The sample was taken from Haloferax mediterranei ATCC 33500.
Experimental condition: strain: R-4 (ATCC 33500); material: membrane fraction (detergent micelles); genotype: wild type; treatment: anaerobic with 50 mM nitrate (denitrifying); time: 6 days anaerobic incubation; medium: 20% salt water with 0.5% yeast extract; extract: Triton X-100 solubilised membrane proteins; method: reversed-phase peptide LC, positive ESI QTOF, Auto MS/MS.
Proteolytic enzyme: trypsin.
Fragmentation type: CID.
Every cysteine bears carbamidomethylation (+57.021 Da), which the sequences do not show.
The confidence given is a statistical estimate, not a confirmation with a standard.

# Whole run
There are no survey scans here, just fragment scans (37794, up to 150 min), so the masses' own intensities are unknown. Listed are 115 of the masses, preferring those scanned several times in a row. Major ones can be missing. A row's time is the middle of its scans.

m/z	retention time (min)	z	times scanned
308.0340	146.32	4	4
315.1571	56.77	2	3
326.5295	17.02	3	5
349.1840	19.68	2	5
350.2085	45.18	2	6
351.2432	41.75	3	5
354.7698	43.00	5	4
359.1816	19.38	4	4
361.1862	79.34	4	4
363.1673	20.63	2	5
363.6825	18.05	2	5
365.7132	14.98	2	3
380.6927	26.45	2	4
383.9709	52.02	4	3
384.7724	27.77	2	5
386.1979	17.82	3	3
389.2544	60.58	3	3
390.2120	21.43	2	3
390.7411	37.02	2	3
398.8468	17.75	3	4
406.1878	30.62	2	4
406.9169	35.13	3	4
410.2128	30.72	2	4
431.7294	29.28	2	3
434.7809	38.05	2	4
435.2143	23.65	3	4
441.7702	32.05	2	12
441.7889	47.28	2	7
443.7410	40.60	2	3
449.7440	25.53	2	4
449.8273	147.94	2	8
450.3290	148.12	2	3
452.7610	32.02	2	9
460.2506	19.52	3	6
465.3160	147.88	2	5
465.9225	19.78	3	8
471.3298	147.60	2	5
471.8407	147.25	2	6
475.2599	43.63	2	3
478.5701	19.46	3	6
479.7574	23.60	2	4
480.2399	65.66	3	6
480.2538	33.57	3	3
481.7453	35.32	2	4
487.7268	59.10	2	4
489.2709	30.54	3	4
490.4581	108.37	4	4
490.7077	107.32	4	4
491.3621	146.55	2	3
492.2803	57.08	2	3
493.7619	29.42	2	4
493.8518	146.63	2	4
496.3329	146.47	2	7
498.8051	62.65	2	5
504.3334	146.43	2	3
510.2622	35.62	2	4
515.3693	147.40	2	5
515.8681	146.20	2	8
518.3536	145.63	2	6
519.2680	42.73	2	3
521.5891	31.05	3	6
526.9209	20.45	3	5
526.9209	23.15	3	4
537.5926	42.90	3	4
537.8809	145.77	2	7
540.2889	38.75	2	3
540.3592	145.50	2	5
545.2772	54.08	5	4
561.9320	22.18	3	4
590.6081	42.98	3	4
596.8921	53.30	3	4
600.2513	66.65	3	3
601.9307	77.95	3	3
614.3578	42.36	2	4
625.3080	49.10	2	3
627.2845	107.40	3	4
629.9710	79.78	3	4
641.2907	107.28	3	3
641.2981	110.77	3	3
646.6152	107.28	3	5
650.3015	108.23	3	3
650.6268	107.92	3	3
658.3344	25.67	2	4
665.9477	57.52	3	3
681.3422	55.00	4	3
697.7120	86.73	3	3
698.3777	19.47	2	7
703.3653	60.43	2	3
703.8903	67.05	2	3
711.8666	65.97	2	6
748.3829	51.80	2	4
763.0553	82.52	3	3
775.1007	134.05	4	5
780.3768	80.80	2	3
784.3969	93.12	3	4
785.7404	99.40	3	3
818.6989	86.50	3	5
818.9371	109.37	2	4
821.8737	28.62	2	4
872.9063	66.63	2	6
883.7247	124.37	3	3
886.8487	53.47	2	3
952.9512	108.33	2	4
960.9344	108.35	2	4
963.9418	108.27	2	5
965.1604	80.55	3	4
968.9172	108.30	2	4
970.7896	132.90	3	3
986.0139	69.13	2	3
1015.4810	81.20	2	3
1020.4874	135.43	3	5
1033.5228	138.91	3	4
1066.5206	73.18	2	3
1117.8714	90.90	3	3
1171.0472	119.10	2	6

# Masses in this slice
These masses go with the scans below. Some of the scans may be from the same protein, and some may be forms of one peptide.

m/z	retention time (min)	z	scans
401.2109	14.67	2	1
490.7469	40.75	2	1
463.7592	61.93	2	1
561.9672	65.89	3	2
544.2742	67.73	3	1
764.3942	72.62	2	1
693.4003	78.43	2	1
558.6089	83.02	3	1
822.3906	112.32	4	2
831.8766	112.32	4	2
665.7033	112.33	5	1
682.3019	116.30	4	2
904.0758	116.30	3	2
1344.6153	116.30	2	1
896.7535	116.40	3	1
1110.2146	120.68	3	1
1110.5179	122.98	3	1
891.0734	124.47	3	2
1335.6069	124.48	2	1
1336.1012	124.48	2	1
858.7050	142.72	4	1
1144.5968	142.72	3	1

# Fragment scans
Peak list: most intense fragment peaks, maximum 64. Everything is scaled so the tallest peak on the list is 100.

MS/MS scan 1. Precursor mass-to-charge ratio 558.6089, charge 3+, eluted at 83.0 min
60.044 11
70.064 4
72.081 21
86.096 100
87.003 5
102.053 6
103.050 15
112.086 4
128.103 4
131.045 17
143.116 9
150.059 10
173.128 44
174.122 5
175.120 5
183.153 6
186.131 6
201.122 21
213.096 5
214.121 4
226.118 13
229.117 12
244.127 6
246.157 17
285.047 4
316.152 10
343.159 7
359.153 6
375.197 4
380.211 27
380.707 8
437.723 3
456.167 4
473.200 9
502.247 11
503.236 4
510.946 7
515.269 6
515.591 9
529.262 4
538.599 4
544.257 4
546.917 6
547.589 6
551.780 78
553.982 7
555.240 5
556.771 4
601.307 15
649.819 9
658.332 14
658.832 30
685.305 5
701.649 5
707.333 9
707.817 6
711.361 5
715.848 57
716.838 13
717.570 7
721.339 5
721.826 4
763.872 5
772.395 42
Sequence: (carb)-SLDNVVEDIRDEAR (prob. 0.85)
Protein: A-type ATP synthase subunit E (atpE, I3R1C8)
Marked peaks: 60.04 (immonium S) | 72.08 (immonium V) | 86.10 (immonium L/I) | 103.05 (a1) | 112.09 (immonium R-NH3) | 131.05 (b1) | 175.12 (y1) | 201.12 (int. LD-CO) | 226.12 (b2-H2O) | 229.12 (int. LD) | 244.13 (b2) | 246.16 (y2) | 343.16 (int. LDN) | 359.15 (b3) | 375.20 (y3) | 380.21 (y6++) | 437.72 (y7++) | 456.17 (b4-NH3) | 473.20 (b4) | 502.25 (y8++) | 551.78 (y9++) | 555.24 (b5-NH3) | 601.31 (y10++) | 649.82 (y11-NH3++) | 658.33 (y11++) | 707.33 (y12-NH3++) | 715.85 (y12++) | 763.87 (y13-NH3++) | 772.40 (y13++)

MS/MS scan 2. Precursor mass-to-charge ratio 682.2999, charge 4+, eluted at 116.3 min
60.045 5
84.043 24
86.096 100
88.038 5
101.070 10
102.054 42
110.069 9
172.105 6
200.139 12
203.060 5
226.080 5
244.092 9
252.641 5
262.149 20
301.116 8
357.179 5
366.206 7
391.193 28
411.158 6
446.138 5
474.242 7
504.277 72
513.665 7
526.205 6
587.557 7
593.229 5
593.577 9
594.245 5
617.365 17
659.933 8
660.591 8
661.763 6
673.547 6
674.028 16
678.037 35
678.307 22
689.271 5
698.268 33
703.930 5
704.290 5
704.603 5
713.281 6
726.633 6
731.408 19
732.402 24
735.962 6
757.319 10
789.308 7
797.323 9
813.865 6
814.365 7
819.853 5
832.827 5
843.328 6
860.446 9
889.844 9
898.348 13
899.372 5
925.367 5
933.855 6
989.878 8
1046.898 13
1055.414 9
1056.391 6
Sequence: QDGQEQADDIIAAAESDAENILESR with a calcium ion in place of two protons (+37.947 Da); the site is not settled (prob. 0.40)
Protein: A-type ATP synthase subunit E (atpE, I3R1C8), if the peptide is right
Marked peaks: 60.05 (immonium S) | 84.04 (immonium E-H2O) | 86.10 (immonium L/I) | 88.04 (immonium D) | 101.07 (a1) | 102.05 (immonium E) | 226.08 (b2-H2O) | 244.09 (b2) | 252.64 (y4++) | 262.15 (y2) | 301.12 (b3) | 357.18 (int. ENI) | 366.21 (y6++) | 391.19 (y3) | 411.16 (b4-H2O) | 504.28 (y4) | 617.37 (y5) | 678.04 (precursor-NH3++++) | 713.28 (y13-NH3++) | 731.41 (y6) | 757.32 (b7) | 813.87 (y15++) | 814.37 (y15++ isotope) | 860.45 (y7)

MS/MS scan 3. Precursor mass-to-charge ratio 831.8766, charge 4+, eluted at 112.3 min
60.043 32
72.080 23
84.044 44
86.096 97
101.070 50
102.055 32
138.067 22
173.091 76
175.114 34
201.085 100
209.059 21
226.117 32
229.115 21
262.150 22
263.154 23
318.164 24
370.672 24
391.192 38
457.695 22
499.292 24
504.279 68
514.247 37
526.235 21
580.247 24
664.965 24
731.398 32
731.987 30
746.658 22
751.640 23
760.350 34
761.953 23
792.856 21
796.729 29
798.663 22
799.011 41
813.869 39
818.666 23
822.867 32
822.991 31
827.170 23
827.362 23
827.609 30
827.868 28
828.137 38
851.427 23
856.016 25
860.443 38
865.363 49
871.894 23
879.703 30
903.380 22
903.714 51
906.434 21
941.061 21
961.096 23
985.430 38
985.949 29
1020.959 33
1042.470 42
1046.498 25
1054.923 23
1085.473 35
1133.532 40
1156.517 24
Sequence: AEEIRQDGQEQADDIIAAAESDAENILESR + a calcium ion in place of two protons (+37.947 Da) (site open) (prob. 0.40)
Protein: A-type ATP synthase subunit E (atpE, I3R1C8), if the peptide is right
Marked peaks: 84.04 (immonium E-H2O) | 86.10 (immonium L/I) | 101.07 (immonium Q) | 102.06 (immonium E) | 173.09 (a2) | 201.09 (b2) | 262.15 (y2) | 391.19 (y3) | 504.28 (y4) | 514.25 (b9++) | 731.40 (y6) | 813.87 (y15++) | 827.36 (precursor-H2O++++) | 827.61 (precursor-NH3++++) | 860.44 (y7) | 906.43 (b16++) | 985.43 (y18++) | 1020.96 (y19++) | 1046.50 (y9) | 1133.53 (y10) | 1156.52 (b10)

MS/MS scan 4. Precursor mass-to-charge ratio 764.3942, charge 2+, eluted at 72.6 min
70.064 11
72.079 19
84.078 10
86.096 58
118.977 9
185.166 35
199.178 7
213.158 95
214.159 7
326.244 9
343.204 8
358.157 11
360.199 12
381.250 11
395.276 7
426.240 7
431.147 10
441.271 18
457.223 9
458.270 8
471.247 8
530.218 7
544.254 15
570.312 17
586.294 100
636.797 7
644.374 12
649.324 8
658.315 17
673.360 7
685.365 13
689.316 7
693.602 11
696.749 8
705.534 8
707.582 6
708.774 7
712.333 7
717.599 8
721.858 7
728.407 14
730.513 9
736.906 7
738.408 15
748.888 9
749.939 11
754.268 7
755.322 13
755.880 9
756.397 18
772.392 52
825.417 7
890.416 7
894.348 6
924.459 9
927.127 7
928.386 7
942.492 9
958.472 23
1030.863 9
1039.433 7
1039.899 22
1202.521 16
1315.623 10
Sequence: VLLDEWSVPEANR (prob. 0.99)
Protein: Abhydrolase domain-containing 18 (HFX_1776, I3R5H1)
Marked peaks: 70.06 (immonium P) | 72.08 (immonium V) | 86.10 (immonium L/I) | 185.17 (a2) | 213.16 (b2) | 326.24 (b3) | 358.16 (int. LDE) | 360.20 (y3) | 441.27 (b4) | 471.25 (int. LLDE) | 544.25 (y9++) | 570.31 (b5) | 586.29 (y5) | 658.32 (y11++) | 685.37 (y6) | 755.88 (precursor-NH3++) | 756.40 (b6) | 772.39 (y7) | 825.42 (b7-H2O) | 942.49 (b8) | 958.47 (y8) | 1315.62 (y11)

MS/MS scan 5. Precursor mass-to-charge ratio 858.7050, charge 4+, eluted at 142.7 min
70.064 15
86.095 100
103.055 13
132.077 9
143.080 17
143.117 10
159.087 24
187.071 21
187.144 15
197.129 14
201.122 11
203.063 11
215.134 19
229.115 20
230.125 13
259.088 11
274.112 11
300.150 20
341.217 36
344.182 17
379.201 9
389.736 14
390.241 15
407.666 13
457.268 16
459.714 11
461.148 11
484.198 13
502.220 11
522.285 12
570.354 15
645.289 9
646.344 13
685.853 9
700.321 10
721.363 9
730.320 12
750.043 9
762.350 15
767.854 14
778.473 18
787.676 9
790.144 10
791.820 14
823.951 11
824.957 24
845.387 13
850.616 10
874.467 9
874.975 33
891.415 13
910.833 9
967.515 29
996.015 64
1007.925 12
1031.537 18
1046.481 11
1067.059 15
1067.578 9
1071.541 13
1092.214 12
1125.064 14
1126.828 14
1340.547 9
Sequence: LTELLDIDSALDAAGWTGDVLHEFAPLLNPPK (prob. 0.90)
Protein: Abhydrolase domain-containing 18 (HFX_1776, I3R5H1)
Marked peaks: 70.06 (immonium P) | 86.10 (immonium L/I) | 187.14 (a2) | 197.13 (b2-H2O) | 341.22 (y3) | 344.18 (b3) | 457.27 (b4) | 570.35 (b5) | 750.04 (y21+++) | 778.47 (y7) | 823.95 (y15++) | 874.47 (y16++) | 967.52 (y17++) | 996.02 (y18++) | 1031.54 (y19++) | 1067.06 (y20++) | 1071.54 (b10)

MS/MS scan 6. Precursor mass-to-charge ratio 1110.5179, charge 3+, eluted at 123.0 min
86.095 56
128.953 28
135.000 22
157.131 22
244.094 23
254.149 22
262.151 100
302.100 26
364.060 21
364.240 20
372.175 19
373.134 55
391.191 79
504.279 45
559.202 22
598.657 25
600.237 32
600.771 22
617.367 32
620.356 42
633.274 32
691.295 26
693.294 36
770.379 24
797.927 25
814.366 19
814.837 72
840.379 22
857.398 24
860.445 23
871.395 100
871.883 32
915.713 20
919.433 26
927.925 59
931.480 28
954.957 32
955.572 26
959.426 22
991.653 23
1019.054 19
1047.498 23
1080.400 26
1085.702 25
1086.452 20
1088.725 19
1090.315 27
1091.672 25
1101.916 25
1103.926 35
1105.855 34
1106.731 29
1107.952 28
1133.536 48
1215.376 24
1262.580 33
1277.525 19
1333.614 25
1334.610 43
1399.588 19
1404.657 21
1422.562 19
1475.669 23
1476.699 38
Sequence: (carb)-AEEIRQDGQEQADDIIAAAESDAENILESR (prob. 0.90)
Protein: A-type ATP synthase subunit E (atpE, I3R1C8)
Marked peaks: 86.10 (immonium L/I) | 244.09 (b2) | 262.15 (y2) | 302.10 (int. ADD) | 372.18 (int. EEI) | 373.13 (b3) | 391.19 (y3) | 504.28 (y4) | 617.37 (y5) | 691.30 (b12-NH3++) | 770.38 (b6) | 814.84 (b14++) | 860.45 (y7) | 871.40 (b15++) | 927.93 (b16++) | 931.48 (y8) | 1133.54 (y10) | 1262.58 (y11) | 1333.61 (y12) | 1404.66 (y13) | 1475.67 (y14)

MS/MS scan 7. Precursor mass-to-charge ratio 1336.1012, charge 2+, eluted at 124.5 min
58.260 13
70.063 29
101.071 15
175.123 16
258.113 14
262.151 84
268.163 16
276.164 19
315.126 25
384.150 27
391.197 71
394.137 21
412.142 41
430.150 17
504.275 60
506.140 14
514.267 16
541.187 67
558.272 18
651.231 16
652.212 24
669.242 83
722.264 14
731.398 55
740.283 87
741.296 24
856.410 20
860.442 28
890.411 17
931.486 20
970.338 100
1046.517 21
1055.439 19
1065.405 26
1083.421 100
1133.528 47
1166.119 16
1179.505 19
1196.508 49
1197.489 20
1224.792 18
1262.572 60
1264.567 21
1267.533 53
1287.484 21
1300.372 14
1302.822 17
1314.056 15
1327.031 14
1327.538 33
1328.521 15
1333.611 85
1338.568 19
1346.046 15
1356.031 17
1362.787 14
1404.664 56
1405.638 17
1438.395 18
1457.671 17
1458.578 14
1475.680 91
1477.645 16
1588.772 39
Against scan 6, the neutral mass is about 658.34 Da lighter. The peaks in common include scan 6's y4, y7, y8, y10, y11, y12, y13 and y14.
Sequence: (pyro)-QDGQEQADDIIAAAESDAENILESR (prob. 0.99)
Protein: A-type ATP synthase subunit E (atpE, I3R1C8)
Marked peaks: 101.07 (immonium Q) | 262.15 (y2) | 315.13 (int. GQE) | 384.15 (a4) | 391.20 (y3) | 394.14 (b4-H2O) | 412.14 (b4) | 504.28 (y4) | 541.19 (b5) | 651.23 (b6-H2O) | 652.21 (b6-NH3) | 669.24 (b6) | 722.26 (b7-H2O) | 731.40 (y6) | 740.28 (b7) | 860.44 (y7) | 931.49 (y8) | 970.34 (b9) | 1046.52 (y9) | 1065.41 (b10-H2O) | 1083.42 (b10) | 1133.53 (y10) | 1196.51 (b11) | 1262.57 (y11) | 1267.53 (b12) | 1333.61 (y12) | 1338.57 (b13) | 1404.66 (y13) | 1457.67 (y14-H2O) | 1475.68 (y14) | 1588.77 (y15)

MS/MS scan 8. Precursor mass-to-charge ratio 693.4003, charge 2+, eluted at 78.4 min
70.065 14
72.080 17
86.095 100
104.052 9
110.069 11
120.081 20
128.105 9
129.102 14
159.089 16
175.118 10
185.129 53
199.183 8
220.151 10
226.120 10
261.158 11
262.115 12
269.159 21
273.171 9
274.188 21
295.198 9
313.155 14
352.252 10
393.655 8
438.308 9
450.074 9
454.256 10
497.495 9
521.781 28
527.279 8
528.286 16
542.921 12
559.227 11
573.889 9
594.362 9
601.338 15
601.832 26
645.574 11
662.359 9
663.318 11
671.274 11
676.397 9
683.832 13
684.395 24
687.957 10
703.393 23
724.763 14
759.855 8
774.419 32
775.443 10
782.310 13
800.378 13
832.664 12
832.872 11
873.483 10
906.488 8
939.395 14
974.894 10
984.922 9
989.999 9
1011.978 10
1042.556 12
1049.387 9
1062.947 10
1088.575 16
Sequence: ALLGGTVATGAIWR (prob. 0.90)
Protein: Uncharacterized protein (HFX_1678, I3R574)
Marked peaks: 72.08 (immonium V) | 86.10 (immonium L/I) | 159.09 (immonium W) | 175.12 (y1) | 185.13 (b2) | 528.29 (y4-NH3) | 594.36 (b7-H2O) | 601.34 (y12++) | 684.40 (precursor-H2O++) | 703.39 (y6) | 774.42 (y7) | 873.48 (y8) | 1088.58 (y11)

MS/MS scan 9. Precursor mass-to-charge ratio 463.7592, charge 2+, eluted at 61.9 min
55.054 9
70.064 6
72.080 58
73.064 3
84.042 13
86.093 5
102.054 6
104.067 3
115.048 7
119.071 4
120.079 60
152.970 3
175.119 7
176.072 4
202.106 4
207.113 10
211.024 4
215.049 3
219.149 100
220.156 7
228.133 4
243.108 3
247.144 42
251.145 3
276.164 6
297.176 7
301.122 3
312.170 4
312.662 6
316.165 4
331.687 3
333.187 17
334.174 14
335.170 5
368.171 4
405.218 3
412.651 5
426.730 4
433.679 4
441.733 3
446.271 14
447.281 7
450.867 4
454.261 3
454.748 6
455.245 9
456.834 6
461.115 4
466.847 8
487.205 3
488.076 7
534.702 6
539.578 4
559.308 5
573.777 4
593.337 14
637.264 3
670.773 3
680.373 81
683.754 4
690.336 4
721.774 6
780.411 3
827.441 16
Sequence: VFSFIGTR (prob. 0.99)
Protein: Abhydrolase domain-containing 18 (HFX_1776, I3R5H1)
Marked peaks: 72.08 (immonium V) | 120.08 (immonium F) | 175.12 (y1) | 219.15 (a2) | 247.14 (b2) | 276.16 (y2) | 297.18 (y5++) | 316.17 (b3-H2O) | 331.69 (y6-H2O++) | 333.19 (y3) | 334.17 (b3) | 405.22 (y7-H2O++) | 446.27 (y4) | 454.75 (precursor-H2O++) | 455.25 (precursor-NH3++) | 593.34 (y5) | 680.37 (y6) | 827.44 (y7)

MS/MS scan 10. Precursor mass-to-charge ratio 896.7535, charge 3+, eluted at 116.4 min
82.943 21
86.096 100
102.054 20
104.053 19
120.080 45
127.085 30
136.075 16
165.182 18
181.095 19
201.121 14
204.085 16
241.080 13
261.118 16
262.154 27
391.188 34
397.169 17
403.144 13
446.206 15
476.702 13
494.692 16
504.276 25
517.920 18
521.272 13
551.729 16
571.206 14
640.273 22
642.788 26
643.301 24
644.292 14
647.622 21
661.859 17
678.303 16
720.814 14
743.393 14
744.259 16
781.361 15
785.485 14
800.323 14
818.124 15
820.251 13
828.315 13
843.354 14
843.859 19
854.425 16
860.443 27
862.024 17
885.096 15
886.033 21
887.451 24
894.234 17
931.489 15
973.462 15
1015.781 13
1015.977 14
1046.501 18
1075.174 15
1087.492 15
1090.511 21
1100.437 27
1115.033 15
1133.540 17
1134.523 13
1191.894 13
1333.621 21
Compared with scan 7, the neutral mass is about 17.05 Da heavier. Recurring here: that scan's y2, y3, y4, y7, y8, y9, y10 and y12.
Sequence: QDGQEQADDIIAAAESDAENILESR (prob. 0.90)
Protein: A-type ATP synthase subunit E (atpE, I3R1C8)
Marked peaks: 86.10 (immonium L/I) | 102.05 (immonium E) | 262.15 (y2) | 391.19 (y3) | 403.14 (int. AESD) | 504.28 (y4) | 860.44 (y7) | 931.49 (y8) | 1046.50 (y9) | 1100.44 (b10) | 1133.54 (y10) | 1333.62 (y12)

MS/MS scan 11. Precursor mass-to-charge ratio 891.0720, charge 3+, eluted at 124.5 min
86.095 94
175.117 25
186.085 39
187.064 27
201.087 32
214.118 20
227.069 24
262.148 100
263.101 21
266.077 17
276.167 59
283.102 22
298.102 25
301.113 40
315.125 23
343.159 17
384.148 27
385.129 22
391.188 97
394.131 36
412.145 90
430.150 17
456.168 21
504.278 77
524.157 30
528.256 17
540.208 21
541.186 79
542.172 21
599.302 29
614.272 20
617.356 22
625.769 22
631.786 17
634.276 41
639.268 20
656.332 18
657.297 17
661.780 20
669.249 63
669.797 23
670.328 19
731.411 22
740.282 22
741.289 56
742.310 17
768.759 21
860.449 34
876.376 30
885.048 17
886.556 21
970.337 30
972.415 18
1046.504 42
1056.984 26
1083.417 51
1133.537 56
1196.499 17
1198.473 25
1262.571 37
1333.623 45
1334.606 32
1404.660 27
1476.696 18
The same neutral mass as scan 7, at another charge and at about the same time. Shared peaks include scan 7's y4, y6, y7, y9, y10, y11, y12 and y13.
Sequence: (pyro)-QDGQEQADDIIAAAESDAENILESR (prob. 0.99)
Protein: A-type ATP synthase subunit E (atpE, I3R1C8)
Marked peaks: 86.10 (immonium L/I) | 175.12 (y1) | 186.09 (int. GQ) | 201.09 (int. AE) | 214.12 (int. AAA) | 227.07 (b2) | 262.15 (y2) | 266.08 (b3-H2O) | 301.11 (int. DGQ) | 343.16 (int. AAAE) | 384.15 (a4) | 391.19 (y3) | 394.13 (b4-H2O) | 412.15 (b4) | 504.28 (y4) | 524.16 (b5-NH3) | 541.19 (b5) | 617.36 (y5) | 631.79 (y11++) | 669.25 (b6) | 731.41 (y6) | 740.28 (b7) | 860.45 (y7) | 970.34 (b9) | 1046.50 (y9) | 1083.42 (b10) | 1133.54 (y10) | 1196.50 (b11) | 1262.57 (y11) | 1333.62 (y12) | 1404.66 (y13)

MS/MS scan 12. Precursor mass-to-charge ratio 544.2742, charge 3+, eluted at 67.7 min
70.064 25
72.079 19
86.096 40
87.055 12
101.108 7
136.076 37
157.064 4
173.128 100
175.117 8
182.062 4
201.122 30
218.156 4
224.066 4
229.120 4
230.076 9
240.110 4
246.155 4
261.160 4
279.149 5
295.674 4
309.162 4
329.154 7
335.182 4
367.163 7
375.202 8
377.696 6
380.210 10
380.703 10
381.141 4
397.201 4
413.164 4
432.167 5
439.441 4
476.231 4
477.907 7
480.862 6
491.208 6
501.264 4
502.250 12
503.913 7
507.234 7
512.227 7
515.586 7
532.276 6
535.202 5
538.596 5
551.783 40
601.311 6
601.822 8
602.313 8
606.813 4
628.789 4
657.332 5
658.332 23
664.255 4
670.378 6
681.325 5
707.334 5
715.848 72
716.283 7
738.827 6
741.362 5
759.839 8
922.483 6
Against scan 1, this peptide measures about 43.00 Da lighter. The peaks in common include that scan's y2, y3, y6++, y8++, y9++, y10++, y11++ and y12++. Moved by the same mass: scan 1's b2 to 201.12.
Sequence: SLDNVVEDIRDEAR (prob. 0.99)
Protein: A-type ATP synthase subunit E (atpE, I3R1C8)
Marked peaks: 72.08 (immonium V) | 86.10 (immonium L/I) | 87.06 (immonium N) | 173.13 (a2) | 175.12 (y1) | 201.12 (b2) | 229.12 (int. LD) | 230.08 (int. DN) | 246.16 (y2) | 375.20 (y3) | 380.21 (y6++) | 413.16 (b4-NH3) | 502.25 (y8++) | 512.23 (b5-NH3) | 538.60 (precursor-NH3+++) | 551.78 (y9++) | 601.31 (y10++) | 658.33 (y11++) | 707.33 (y12-NH3++) | 715.85 (y12++)

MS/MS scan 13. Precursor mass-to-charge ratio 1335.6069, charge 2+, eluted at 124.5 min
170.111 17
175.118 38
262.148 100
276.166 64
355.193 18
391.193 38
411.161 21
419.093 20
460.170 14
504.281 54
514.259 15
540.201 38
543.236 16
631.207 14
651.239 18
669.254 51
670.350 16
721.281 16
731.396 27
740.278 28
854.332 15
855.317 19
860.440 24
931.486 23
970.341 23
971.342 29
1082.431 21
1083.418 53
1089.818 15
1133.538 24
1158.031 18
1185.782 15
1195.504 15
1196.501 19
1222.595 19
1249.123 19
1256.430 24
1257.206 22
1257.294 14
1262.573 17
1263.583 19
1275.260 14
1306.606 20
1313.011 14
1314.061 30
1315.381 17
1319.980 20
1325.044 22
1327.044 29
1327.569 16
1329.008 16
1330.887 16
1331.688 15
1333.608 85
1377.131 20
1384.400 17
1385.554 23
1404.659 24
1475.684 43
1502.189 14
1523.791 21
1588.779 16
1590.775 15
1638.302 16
Sequence: QDGQEQADD(-h2o)IIAAAESDAENILESR (prob. 0.25) or QD(-h2o)GQEQADDIIAAAESDAENILESR (prob. 0.25) or QDGQE(-h2o)QADDIIAAAESDAENILESR (prob. 0.20) or QDGQEQAD(-h2o)DIIAAAESDAENILESR (prob. 0.15)
Protein: A-type ATP synthase subunit E (atpE, I3R1C8)
Marked peaks, assuming the first: 175.12 (y1) | 262.15 (y2) | 391.19 (y3) | 411.16 (b4-H2O) | 504.28 (y4) | 540.20 (b5-H2O) | 669.25 (b6-NH3) | 731.40 (y6) | 740.28 (b7-NH3) | 854.33 (b8-H2O) | 855.32 (b8-NH3) | 860.44 (y7) | 931.49 (y8) | 1082.43 (b10) | 1133.54 (y10) | 1195.50 (b11) | 1196.50 (b11 isotope) | 1262.57 (y11) | 1263.58 (y11 isotope) | 1333.61 (y12) | 1404.66 (y13) | 1475.68 (y14) | 1588.78 (y15)

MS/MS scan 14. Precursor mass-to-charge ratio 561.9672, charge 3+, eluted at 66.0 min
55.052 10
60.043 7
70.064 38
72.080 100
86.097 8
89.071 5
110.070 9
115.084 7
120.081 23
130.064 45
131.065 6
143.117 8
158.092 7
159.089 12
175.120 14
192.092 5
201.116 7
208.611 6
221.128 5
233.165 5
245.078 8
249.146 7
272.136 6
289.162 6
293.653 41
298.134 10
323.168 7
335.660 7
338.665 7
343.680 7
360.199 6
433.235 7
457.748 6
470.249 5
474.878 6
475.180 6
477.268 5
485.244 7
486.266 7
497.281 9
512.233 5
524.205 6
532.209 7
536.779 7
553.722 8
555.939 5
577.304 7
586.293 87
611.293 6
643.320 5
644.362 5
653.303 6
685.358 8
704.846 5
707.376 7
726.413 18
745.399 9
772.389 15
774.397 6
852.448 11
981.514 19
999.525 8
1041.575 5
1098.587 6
Compared with scan 4, this peptide measures about 156.11 Da heavier. The peaks in common include scan 4's y3, y5, y6 and y7. Shifted by that mass: that scan's b5 to 726.41 (b6 here), b8 to 1098.59 (b9 here).
Sequence: RVLLDEWSVPEANR (prob. 0.99)
Protein: Abhydrolase domain-containing 18 (HFX_1776, I3R5H1)
Marked peaks: 60.04 (immonium S) | 70.06 (immonium P) | 72.08 (immonium V) | 86.10 (immonium L/I) | 120.08 (b2-NH3++) | 158.09 (y1-NH3) | 175.12 (y1) | 233.17 (b4-NH3++) | 245.08 (int. DE) | 272.14 (y2-NH3) | 289.16 (y2) | 293.65 (y5++) | 360.20 (y3) | 586.29 (y5) | 685.36 (y6) | 726.41 (b6) | 772.39 (y7) | 981.51 (b8-H2O) | 999.53 (b8) | 1098.59 (b9)

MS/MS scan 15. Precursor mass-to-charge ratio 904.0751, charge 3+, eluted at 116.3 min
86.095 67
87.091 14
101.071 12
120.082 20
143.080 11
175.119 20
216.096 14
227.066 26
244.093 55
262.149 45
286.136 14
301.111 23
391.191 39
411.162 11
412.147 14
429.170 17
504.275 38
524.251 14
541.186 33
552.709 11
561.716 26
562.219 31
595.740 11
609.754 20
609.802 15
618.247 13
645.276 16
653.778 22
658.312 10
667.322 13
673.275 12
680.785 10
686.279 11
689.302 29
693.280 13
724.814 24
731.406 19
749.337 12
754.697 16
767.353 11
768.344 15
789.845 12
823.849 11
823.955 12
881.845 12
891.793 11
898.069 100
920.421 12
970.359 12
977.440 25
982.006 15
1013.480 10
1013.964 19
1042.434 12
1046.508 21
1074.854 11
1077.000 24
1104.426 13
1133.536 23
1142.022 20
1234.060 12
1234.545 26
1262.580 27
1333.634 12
Against scan 10, this peptide measures about 21.96 Da heavier. The peaks in common include scan 10's y2, y3, y4, y9, y10 and y12.
Sequence: QDGQEQADDIIAAAESDAENILESR and a sodium ion in place of a proton (+21.982 Da), position not fixed by the fragments (prob. 0.90)
Protein: A-type ATP synthase subunit E (atpE, I3R1C8)
Marked peaks: 86.10 (immonium L/I) | 101.07 (a1) | 143.08 (int. AA) | 175.12 (y1) | 216.10 (a2) | 227.07 (b2-NH3) | 244.09 (b2) | 262.15 (y2) | 301.11 (b3) | 391.19 (y3) | 411.16 (b4-H2O) | 412.15 (b4-NH3) | 429.17 (b4) | 504.28 (y4) | 541.19 (b5-NH3) | 658.31 (y12-H2O++) | 667.32 (y12++) | 686.28 (b6) | 731.41 (y6) | 898.07 (precursor-H2O+++) | 977.44 (y18++) | 1046.51 (y9) | 1077.00 (y20++) | 1104.43 (b10-H2O) | 1133.54 (y10) | 1234.06 (y23++) | 1262.58 (y11) | 1333.63 (y12)

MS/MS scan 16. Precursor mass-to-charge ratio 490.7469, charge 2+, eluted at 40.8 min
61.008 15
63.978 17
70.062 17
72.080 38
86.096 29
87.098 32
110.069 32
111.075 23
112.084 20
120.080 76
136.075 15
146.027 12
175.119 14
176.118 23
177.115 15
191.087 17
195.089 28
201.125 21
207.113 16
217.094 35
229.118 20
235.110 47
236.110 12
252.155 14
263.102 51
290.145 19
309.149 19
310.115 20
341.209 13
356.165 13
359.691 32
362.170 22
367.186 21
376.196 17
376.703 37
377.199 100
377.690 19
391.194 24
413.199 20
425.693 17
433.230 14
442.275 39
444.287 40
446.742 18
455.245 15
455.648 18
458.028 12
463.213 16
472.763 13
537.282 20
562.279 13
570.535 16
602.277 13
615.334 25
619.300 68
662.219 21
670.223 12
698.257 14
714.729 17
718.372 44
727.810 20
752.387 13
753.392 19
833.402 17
Sequence: FDVEVTDR (prob. 0.90)
Protein: Uncharacterized protein (HFX_1678, I3R574)
Marked peaks: 72.08 (immonium V) | 120.08 (immonium F) | 175.12 (y1) | 235.11 (a2) | 263.10 (b2) | 290.15 (y2) | 359.69 (y6++) | 362.17 (b3) | 391.19 (y3) | 602.28 (y5-NH3) | 619.30 (y5) | 718.37 (y6) | 833.40 (y7)

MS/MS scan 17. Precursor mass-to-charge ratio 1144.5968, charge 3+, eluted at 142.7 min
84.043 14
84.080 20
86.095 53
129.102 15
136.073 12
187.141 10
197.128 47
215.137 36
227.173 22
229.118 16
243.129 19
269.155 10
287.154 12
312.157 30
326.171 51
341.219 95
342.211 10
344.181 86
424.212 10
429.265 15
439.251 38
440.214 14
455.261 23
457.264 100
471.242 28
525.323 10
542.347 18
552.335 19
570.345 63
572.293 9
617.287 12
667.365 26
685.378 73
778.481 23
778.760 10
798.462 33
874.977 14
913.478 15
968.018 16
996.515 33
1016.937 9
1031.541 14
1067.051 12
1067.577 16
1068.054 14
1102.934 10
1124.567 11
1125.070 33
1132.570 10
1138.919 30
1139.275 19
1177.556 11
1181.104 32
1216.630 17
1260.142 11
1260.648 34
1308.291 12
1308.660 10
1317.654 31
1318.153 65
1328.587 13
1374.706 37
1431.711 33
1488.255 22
The same neutral mass as scan 5, at another charge and at about the same time. Recurring here: that scan's b3, b4, b5, y3, y7, y19++ and y20++.
Sequence: LTELLDIDSALDAAGWTGDVLHEFAPLLNPPK (prob. 0.90)
Protein: Abhydrolase domain-containing 18 (HFX_1776, I3R5H1)
Marked peaks: 84.04 (immonium E-H2O) | 84.08 (immonium K-NH3) | 86.10 (immonium L/I) | 129.10 (y1-H2O) | 187.14 (a2) | 197.13 (b2-H2O) | 215.14 (b2) | 227.17 (int. LL) | 229.12 (int. LD) | 326.17 (b3-H2O) | 341.22 (y3) | 344.18 (b3) | 429.27 (a4) | 439.25 (b4-H2O) | 455.26 (y4) | 457.26 (b4) | 471.24 (int. ELLD) | 552.34 (b5-H2O) | 570.35 (b5) | 667.37 (b6-H2O) | 685.38 (b6) | 778.48 (y7) | 798.46 (b7) | 913.48 (b8) | 1031.54 (y19++) | 1067.05 (y20++) | 1124.57 (y21++) | 1138.92 (precursor-NH3+++) | 1181.10 (y22++) | 1216.63 (y23++) | 1260.14 (y24++) | 1308.66 (y25-H2O++) | 1317.65 (y25++) | 1318.15 (y25++ isotope) | 1431.71 (y27++) | 1488.26 (y28++)

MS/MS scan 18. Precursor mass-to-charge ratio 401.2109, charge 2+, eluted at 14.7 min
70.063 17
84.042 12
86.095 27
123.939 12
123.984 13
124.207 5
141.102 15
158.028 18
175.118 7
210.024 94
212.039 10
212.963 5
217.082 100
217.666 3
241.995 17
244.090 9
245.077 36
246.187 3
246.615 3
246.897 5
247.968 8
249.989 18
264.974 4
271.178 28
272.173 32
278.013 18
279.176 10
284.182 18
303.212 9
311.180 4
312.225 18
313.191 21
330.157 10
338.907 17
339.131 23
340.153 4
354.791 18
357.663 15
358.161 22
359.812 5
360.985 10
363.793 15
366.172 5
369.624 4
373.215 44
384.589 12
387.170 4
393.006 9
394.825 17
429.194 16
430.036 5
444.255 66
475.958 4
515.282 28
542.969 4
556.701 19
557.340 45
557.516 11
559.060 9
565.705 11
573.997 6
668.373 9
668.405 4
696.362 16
Sequence: DEIAPTR (prob. 0.90)
Protein: Abhydrolase domain-containing 18 (HFX_1776, I3R5H1)
Marked peaks: 70.06 (immonium P) | 86.10 (immonium L/I) | 175.12 (y1) | 217.08 (a2) | 245.08 (b2) | 279.18 (y5++) | 340.15 (b3-H2O) | 358.16 (b3) | 373.22 (y3) | 429.19 (b4) | 444.26 (y4) | 557.34 (y5) | 668.37 (y6-H2O)

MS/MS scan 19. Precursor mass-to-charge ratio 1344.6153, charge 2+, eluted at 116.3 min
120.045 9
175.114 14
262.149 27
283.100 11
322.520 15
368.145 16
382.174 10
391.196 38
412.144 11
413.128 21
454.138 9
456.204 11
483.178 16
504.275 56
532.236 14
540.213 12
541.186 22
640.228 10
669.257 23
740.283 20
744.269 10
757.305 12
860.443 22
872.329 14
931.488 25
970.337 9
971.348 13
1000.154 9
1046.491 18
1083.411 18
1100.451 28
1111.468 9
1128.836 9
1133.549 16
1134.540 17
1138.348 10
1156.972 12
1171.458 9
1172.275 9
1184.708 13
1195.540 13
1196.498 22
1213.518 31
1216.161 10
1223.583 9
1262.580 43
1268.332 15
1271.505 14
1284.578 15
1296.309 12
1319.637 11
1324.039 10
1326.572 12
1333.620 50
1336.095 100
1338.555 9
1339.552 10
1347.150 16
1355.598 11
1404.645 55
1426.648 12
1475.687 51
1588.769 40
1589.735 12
Same neutral mass as scan 10, in a different charge state and at about the same time. The peaks in common include that scan's y2, y3, y4, y7, y8, y9, y10 and y12.
Sequence: QDGQEQADDIIAAAESDAENILESR (prob. 0.99)
Protein: A-type ATP synthase subunit E (atpE, I3R1C8)
Marked peaks: 262.15 (y2) | 283.10 (b3-H2O) | 391.20 (y3) | 412.14 (b4-NH3) | 504.28 (y4) | 540.21 (b5-H2O) | 541.19 (b5-NH3) | 669.26 (b6-NH3) | 740.28 (b7-NH3) | 757.31 (b7) | 860.44 (y7) | 872.33 (b8) | 931.49 (y8) | 970.34 (b9-NH3) | 1046.49 (y9) | 1083.41 (b10-NH3) | 1100.45 (b10) | 1133.55 (y10) | 1195.54 (b11-H2O) | 1196.50 (b11-NH3) | 1213.52 (b11) | 1262.58 (y11) | 1284.58 (b12) | 1333.62 (y12) | 1336.10 (precursor-NH3++) | 1338.56 (b13-NH3) | 1339.55 (b13-NH3 isotope) | 1355.60 (b13) | 1404.65 (y13) | 1426.65 (b14) | 1475.69 (y14) | 1588.77 (y15)

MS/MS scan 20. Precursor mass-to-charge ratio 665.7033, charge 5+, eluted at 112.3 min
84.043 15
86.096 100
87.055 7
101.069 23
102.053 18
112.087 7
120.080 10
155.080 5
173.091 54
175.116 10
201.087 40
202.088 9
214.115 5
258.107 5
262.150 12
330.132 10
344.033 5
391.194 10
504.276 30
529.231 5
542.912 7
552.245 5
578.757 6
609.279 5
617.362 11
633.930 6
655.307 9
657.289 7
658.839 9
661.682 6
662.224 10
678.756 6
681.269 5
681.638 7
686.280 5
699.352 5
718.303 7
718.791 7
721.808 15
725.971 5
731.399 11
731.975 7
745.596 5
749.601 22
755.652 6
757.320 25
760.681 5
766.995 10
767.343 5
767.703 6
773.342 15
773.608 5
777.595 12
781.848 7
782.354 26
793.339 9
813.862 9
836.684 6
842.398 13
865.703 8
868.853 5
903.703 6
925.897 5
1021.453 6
Against scan 6, the neutral mass is about 5.05 Da lighter. Shared peaks include that scan's y2, y3, y4 and y5.
Sequence: AEEIRQDGQEQADDIIAAAESDAENILESR, carrying a calcium ion in place of two protons (+37.947 Da) at an undetermined site (prob. 0.90)
Protein: A-type ATP synthase subunit E (atpE, I3R1C8)
Marked peaks: 84.04 (immonium E-H2O) | 86.10 (immonium L/I) | 87.06 (immonium N) | 101.07 (immonium Q) | 102.05 (immonium E) | 112.09 (immonium R-NH3) | 173.09 (a2) | 175.12 (y1) | 201.09 (b2) | 258.11 (int. QE) | 262.15 (y2) | 330.13 (b3) | 391.19 (y3) | 504.28 (y4) | 578.76 (b10++) | 617.36 (y5) | 686.28 (y12++) | 721.81 (y13++) | 731.40 (y6) | 757.32 (y14++) | 793.34 (b14++) | 813.86 (y15++) | 842.40 (b7)

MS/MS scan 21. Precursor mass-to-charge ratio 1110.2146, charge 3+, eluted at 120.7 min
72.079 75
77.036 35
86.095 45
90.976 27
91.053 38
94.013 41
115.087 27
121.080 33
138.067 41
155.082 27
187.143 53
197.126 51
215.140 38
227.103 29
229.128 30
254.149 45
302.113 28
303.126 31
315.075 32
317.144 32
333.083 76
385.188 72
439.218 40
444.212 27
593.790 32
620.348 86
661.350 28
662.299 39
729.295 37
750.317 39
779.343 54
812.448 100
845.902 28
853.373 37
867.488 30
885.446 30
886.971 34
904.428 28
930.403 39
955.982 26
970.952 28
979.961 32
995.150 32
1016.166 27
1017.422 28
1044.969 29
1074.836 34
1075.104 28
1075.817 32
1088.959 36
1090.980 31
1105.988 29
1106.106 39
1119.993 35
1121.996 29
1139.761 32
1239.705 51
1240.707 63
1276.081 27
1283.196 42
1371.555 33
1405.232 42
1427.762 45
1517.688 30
Sequence: CGDWPESMRPDLLFPVGMPGAIDQTLLVGR with an M+1 precursor (prob. 0.60)
Protein: Abhydrolase domain-containing 18 (HFX_1776, I3R5H1), if the peptide is right
Marked peaks: 72.08 (immonium V) | 86.10 (immonium L/I) | 254.15 (int. PVG) | 315.08 (b3-H2O) | 333.08 (b3) | 385.19 (int. PVGM) | 620.35 (y12++) | 779.34 (b13++) | 812.45 (y16++) | 970.95 (b17-NH3++) | 1044.97 (b18++) | 1122.00 (b20++) | 1239.71 (y12) | 1240.71 (y12 isotope) | 1283.20 (y24-H2O++) | 1405.23 (y26++) | 1427.76 (y14)

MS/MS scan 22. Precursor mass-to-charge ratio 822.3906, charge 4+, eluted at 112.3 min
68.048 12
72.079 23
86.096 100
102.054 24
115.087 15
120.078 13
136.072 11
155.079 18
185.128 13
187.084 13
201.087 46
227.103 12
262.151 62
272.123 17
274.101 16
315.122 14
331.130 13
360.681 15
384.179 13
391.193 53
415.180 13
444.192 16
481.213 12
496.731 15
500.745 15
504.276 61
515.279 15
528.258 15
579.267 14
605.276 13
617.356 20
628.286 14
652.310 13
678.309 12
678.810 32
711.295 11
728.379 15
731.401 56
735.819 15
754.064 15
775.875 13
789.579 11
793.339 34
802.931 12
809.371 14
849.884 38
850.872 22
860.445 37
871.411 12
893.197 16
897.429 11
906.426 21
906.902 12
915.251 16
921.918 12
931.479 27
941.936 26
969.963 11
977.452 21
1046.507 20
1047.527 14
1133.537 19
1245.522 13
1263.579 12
Against scan 20, this peptide measures about 37.95 Da lighter. Recurring here: scan 20's b2, b14++, y2, y3, y4, y5 and y6.
Sequence: AEEIRQDGQEQADDIIAAAESDAENILESR (prob. 0.99)
Protein: A-type ATP synthase subunit E (atpE, I3R1C8)
Marked peaks: 86.10 (immonium L/I) | 102.05 (immonium E) | 185.13 (int. IA) | 201.09 (b2) | 262.15 (y2) | 272.12 (int. AAE) | 274.10 (int. SDA) | 391.19 (y3) | 415.18 (int. ADDI) | 504.28 (y4) | 617.36 (y5) | 678.31 (b12++) | 731.40 (y6) | 735.82 (b13++) | 793.34 (b14++) | 849.88 (b15++) | 860.45 (y7) | 897.43 (b16-H2O++) | 906.43 (b16++) | 931.48 (y8) | 941.94 (b17++) | 977.45 (b18++) | 1046.51 (y9) | 1133.54 (y10)

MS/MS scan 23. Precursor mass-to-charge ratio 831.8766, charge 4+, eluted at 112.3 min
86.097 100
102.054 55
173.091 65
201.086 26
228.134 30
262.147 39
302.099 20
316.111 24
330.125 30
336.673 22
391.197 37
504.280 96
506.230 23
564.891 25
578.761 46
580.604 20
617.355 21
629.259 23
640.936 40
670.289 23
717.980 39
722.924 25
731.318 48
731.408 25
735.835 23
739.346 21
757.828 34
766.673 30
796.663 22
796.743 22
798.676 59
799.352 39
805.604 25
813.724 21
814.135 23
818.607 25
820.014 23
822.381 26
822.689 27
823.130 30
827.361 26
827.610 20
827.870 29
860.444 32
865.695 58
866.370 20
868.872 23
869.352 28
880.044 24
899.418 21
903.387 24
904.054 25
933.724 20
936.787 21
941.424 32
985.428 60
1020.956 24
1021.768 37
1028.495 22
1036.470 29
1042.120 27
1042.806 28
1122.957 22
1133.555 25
Sequence: AEEIRQDGQEQADDIIAAAESDAENILESR and a calcium ion in place of two protons (+37.947 Da), position not fixed by the fragments (prob. 0.40)
Protein: A-type ATP synthase subunit E (atpE, I3R1C8), if the peptide is right
Marked peaks: 86.10 (immonium L/I) | 102.05 (immonium E) | 173.09 (a2) | 201.09 (b2) | 262.15 (y2) | 302.10 (int. ADD) | 316.11 (int. DAE) | 330.13 (b3) | 391.20 (y3) | 504.28 (y4) | 578.76 (b10++) | 617.36 (y5) | 731.41 (y6) | 735.84 (b13++) | 827.36 (precursor-H2O++++) | 827.61 (precursor-NH3++++) | 860.44 (y7) | 899.42 (b8) | 985.43 (y18++) | 1020.96 (y19++) | 1028.50 (y9-H2O) | 1042.12 (y28+++) | 1133.56 (y10)

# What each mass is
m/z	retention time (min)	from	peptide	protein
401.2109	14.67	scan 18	DEIAPTR	Abhydrolase domain-containing 18 (I3R5H1)
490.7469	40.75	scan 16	FDVEVTDR	Uncharacterized protein (I3R574)
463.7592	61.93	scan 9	VFSFIGTR	Abhydrolase domain-containing 18 (I3R5H1)
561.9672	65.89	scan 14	RVLLDEWSVPEANR	Abhydrolase domain-containing 18 (I3R5H1)
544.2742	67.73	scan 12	SLDNVVEDIRDEAR	atpE
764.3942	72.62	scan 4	VLLDEWSVPEANR	Abhydrolase domain-containing 18 (I3R5H1)
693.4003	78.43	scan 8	ALLGGTVATGAIWR	Uncharacterized protein (I3R574)
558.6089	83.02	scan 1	(carb)-SLDNVVEDIRDEAR	atpE
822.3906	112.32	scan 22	AEEIRQDGQEQADDIIAAAESDAENILESR	atpE
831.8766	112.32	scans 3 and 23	AEEIRQDGQEQADDIIAAAESDAENILESR, carrying a calcium ion in place of two protons (+37.947 Da) at an undetermined site (only a guess)	atpE, if the peptide is right
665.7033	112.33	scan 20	AEEIRQDGQEQADDIIAAAESDAENILESR with a calcium ion in place of two protons (+37.947 Da); the site is not settled	atpE
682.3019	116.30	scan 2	QDGQEQADDIIAAAESDAENILESR and a calcium ion in place of two protons (+37.947 Da), position not fixed by the fragments (only a guess)	atpE, if the peptide is right
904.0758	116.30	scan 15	QDGQEQADDIIAAAESDAENILESR with a sodium ion in place of a proton (+21.982 Da) (unlocalised)	atpE
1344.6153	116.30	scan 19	QDGQEQADDIIAAAESDAENILESR	atpE
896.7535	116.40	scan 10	QDGQEQADDIIAAAESDAENILESR	atpE
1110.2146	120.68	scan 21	CGDWPESMRPDLLFPVGMPGAIDQTLLVGR with an M+1 precursor (uncertain)	Abhydrolase domain-containing 18 (I3R5H1), if the peptide is right
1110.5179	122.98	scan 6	(carb)-AEEIRQDGQEQADDIIAAAESDAENILESR	atpE
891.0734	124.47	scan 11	(pyro)-QDGQEQADDIIAAAESDAENILESR	atpE
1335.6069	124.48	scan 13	QDGQEQADD(-h2o)IIAAAESDAENILESR (site uncertain)	atpE
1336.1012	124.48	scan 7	(pyro)-QDGQEQADDIIAAAESDAENILESR	atpE
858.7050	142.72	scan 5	LTELLDIDSALDAAGWTGDVLHEFAPLLNPPK	Abhydrolase domain-containing 18 (I3R5H1)
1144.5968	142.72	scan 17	LTELLDIDSALDAAGWTGDVLHEFAPLLNPPK	Abhydrolase domain-containing 18 (I3R5H1)

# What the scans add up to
- Scans 1, 6, 7, 10, 11, 12, 13, 15, 19, 20 and 22: 3 peptides of A-type ATP synthase subunit E (atpE, I3R1C8). These scans cover residues 2-15 and 18-47 of its 194 residues. Scans 2, 3 and 23 may belong here too.
- Scans 4, 5, 9, 14, 17 and 18: 5 peptides of Abhydrolase domain-containing 18 (HFX_1776, I3R5H1). These scans cover residues 373-404, 413-427 and 430-443 of its 484 residues. Scan 21 may belong here too.
- Scans 8 and 16: 2 peptides of Uncharacterized protein (HFX_1678, I3R574). These scans cover residues 36-49 and 164-171 of its 398 residues.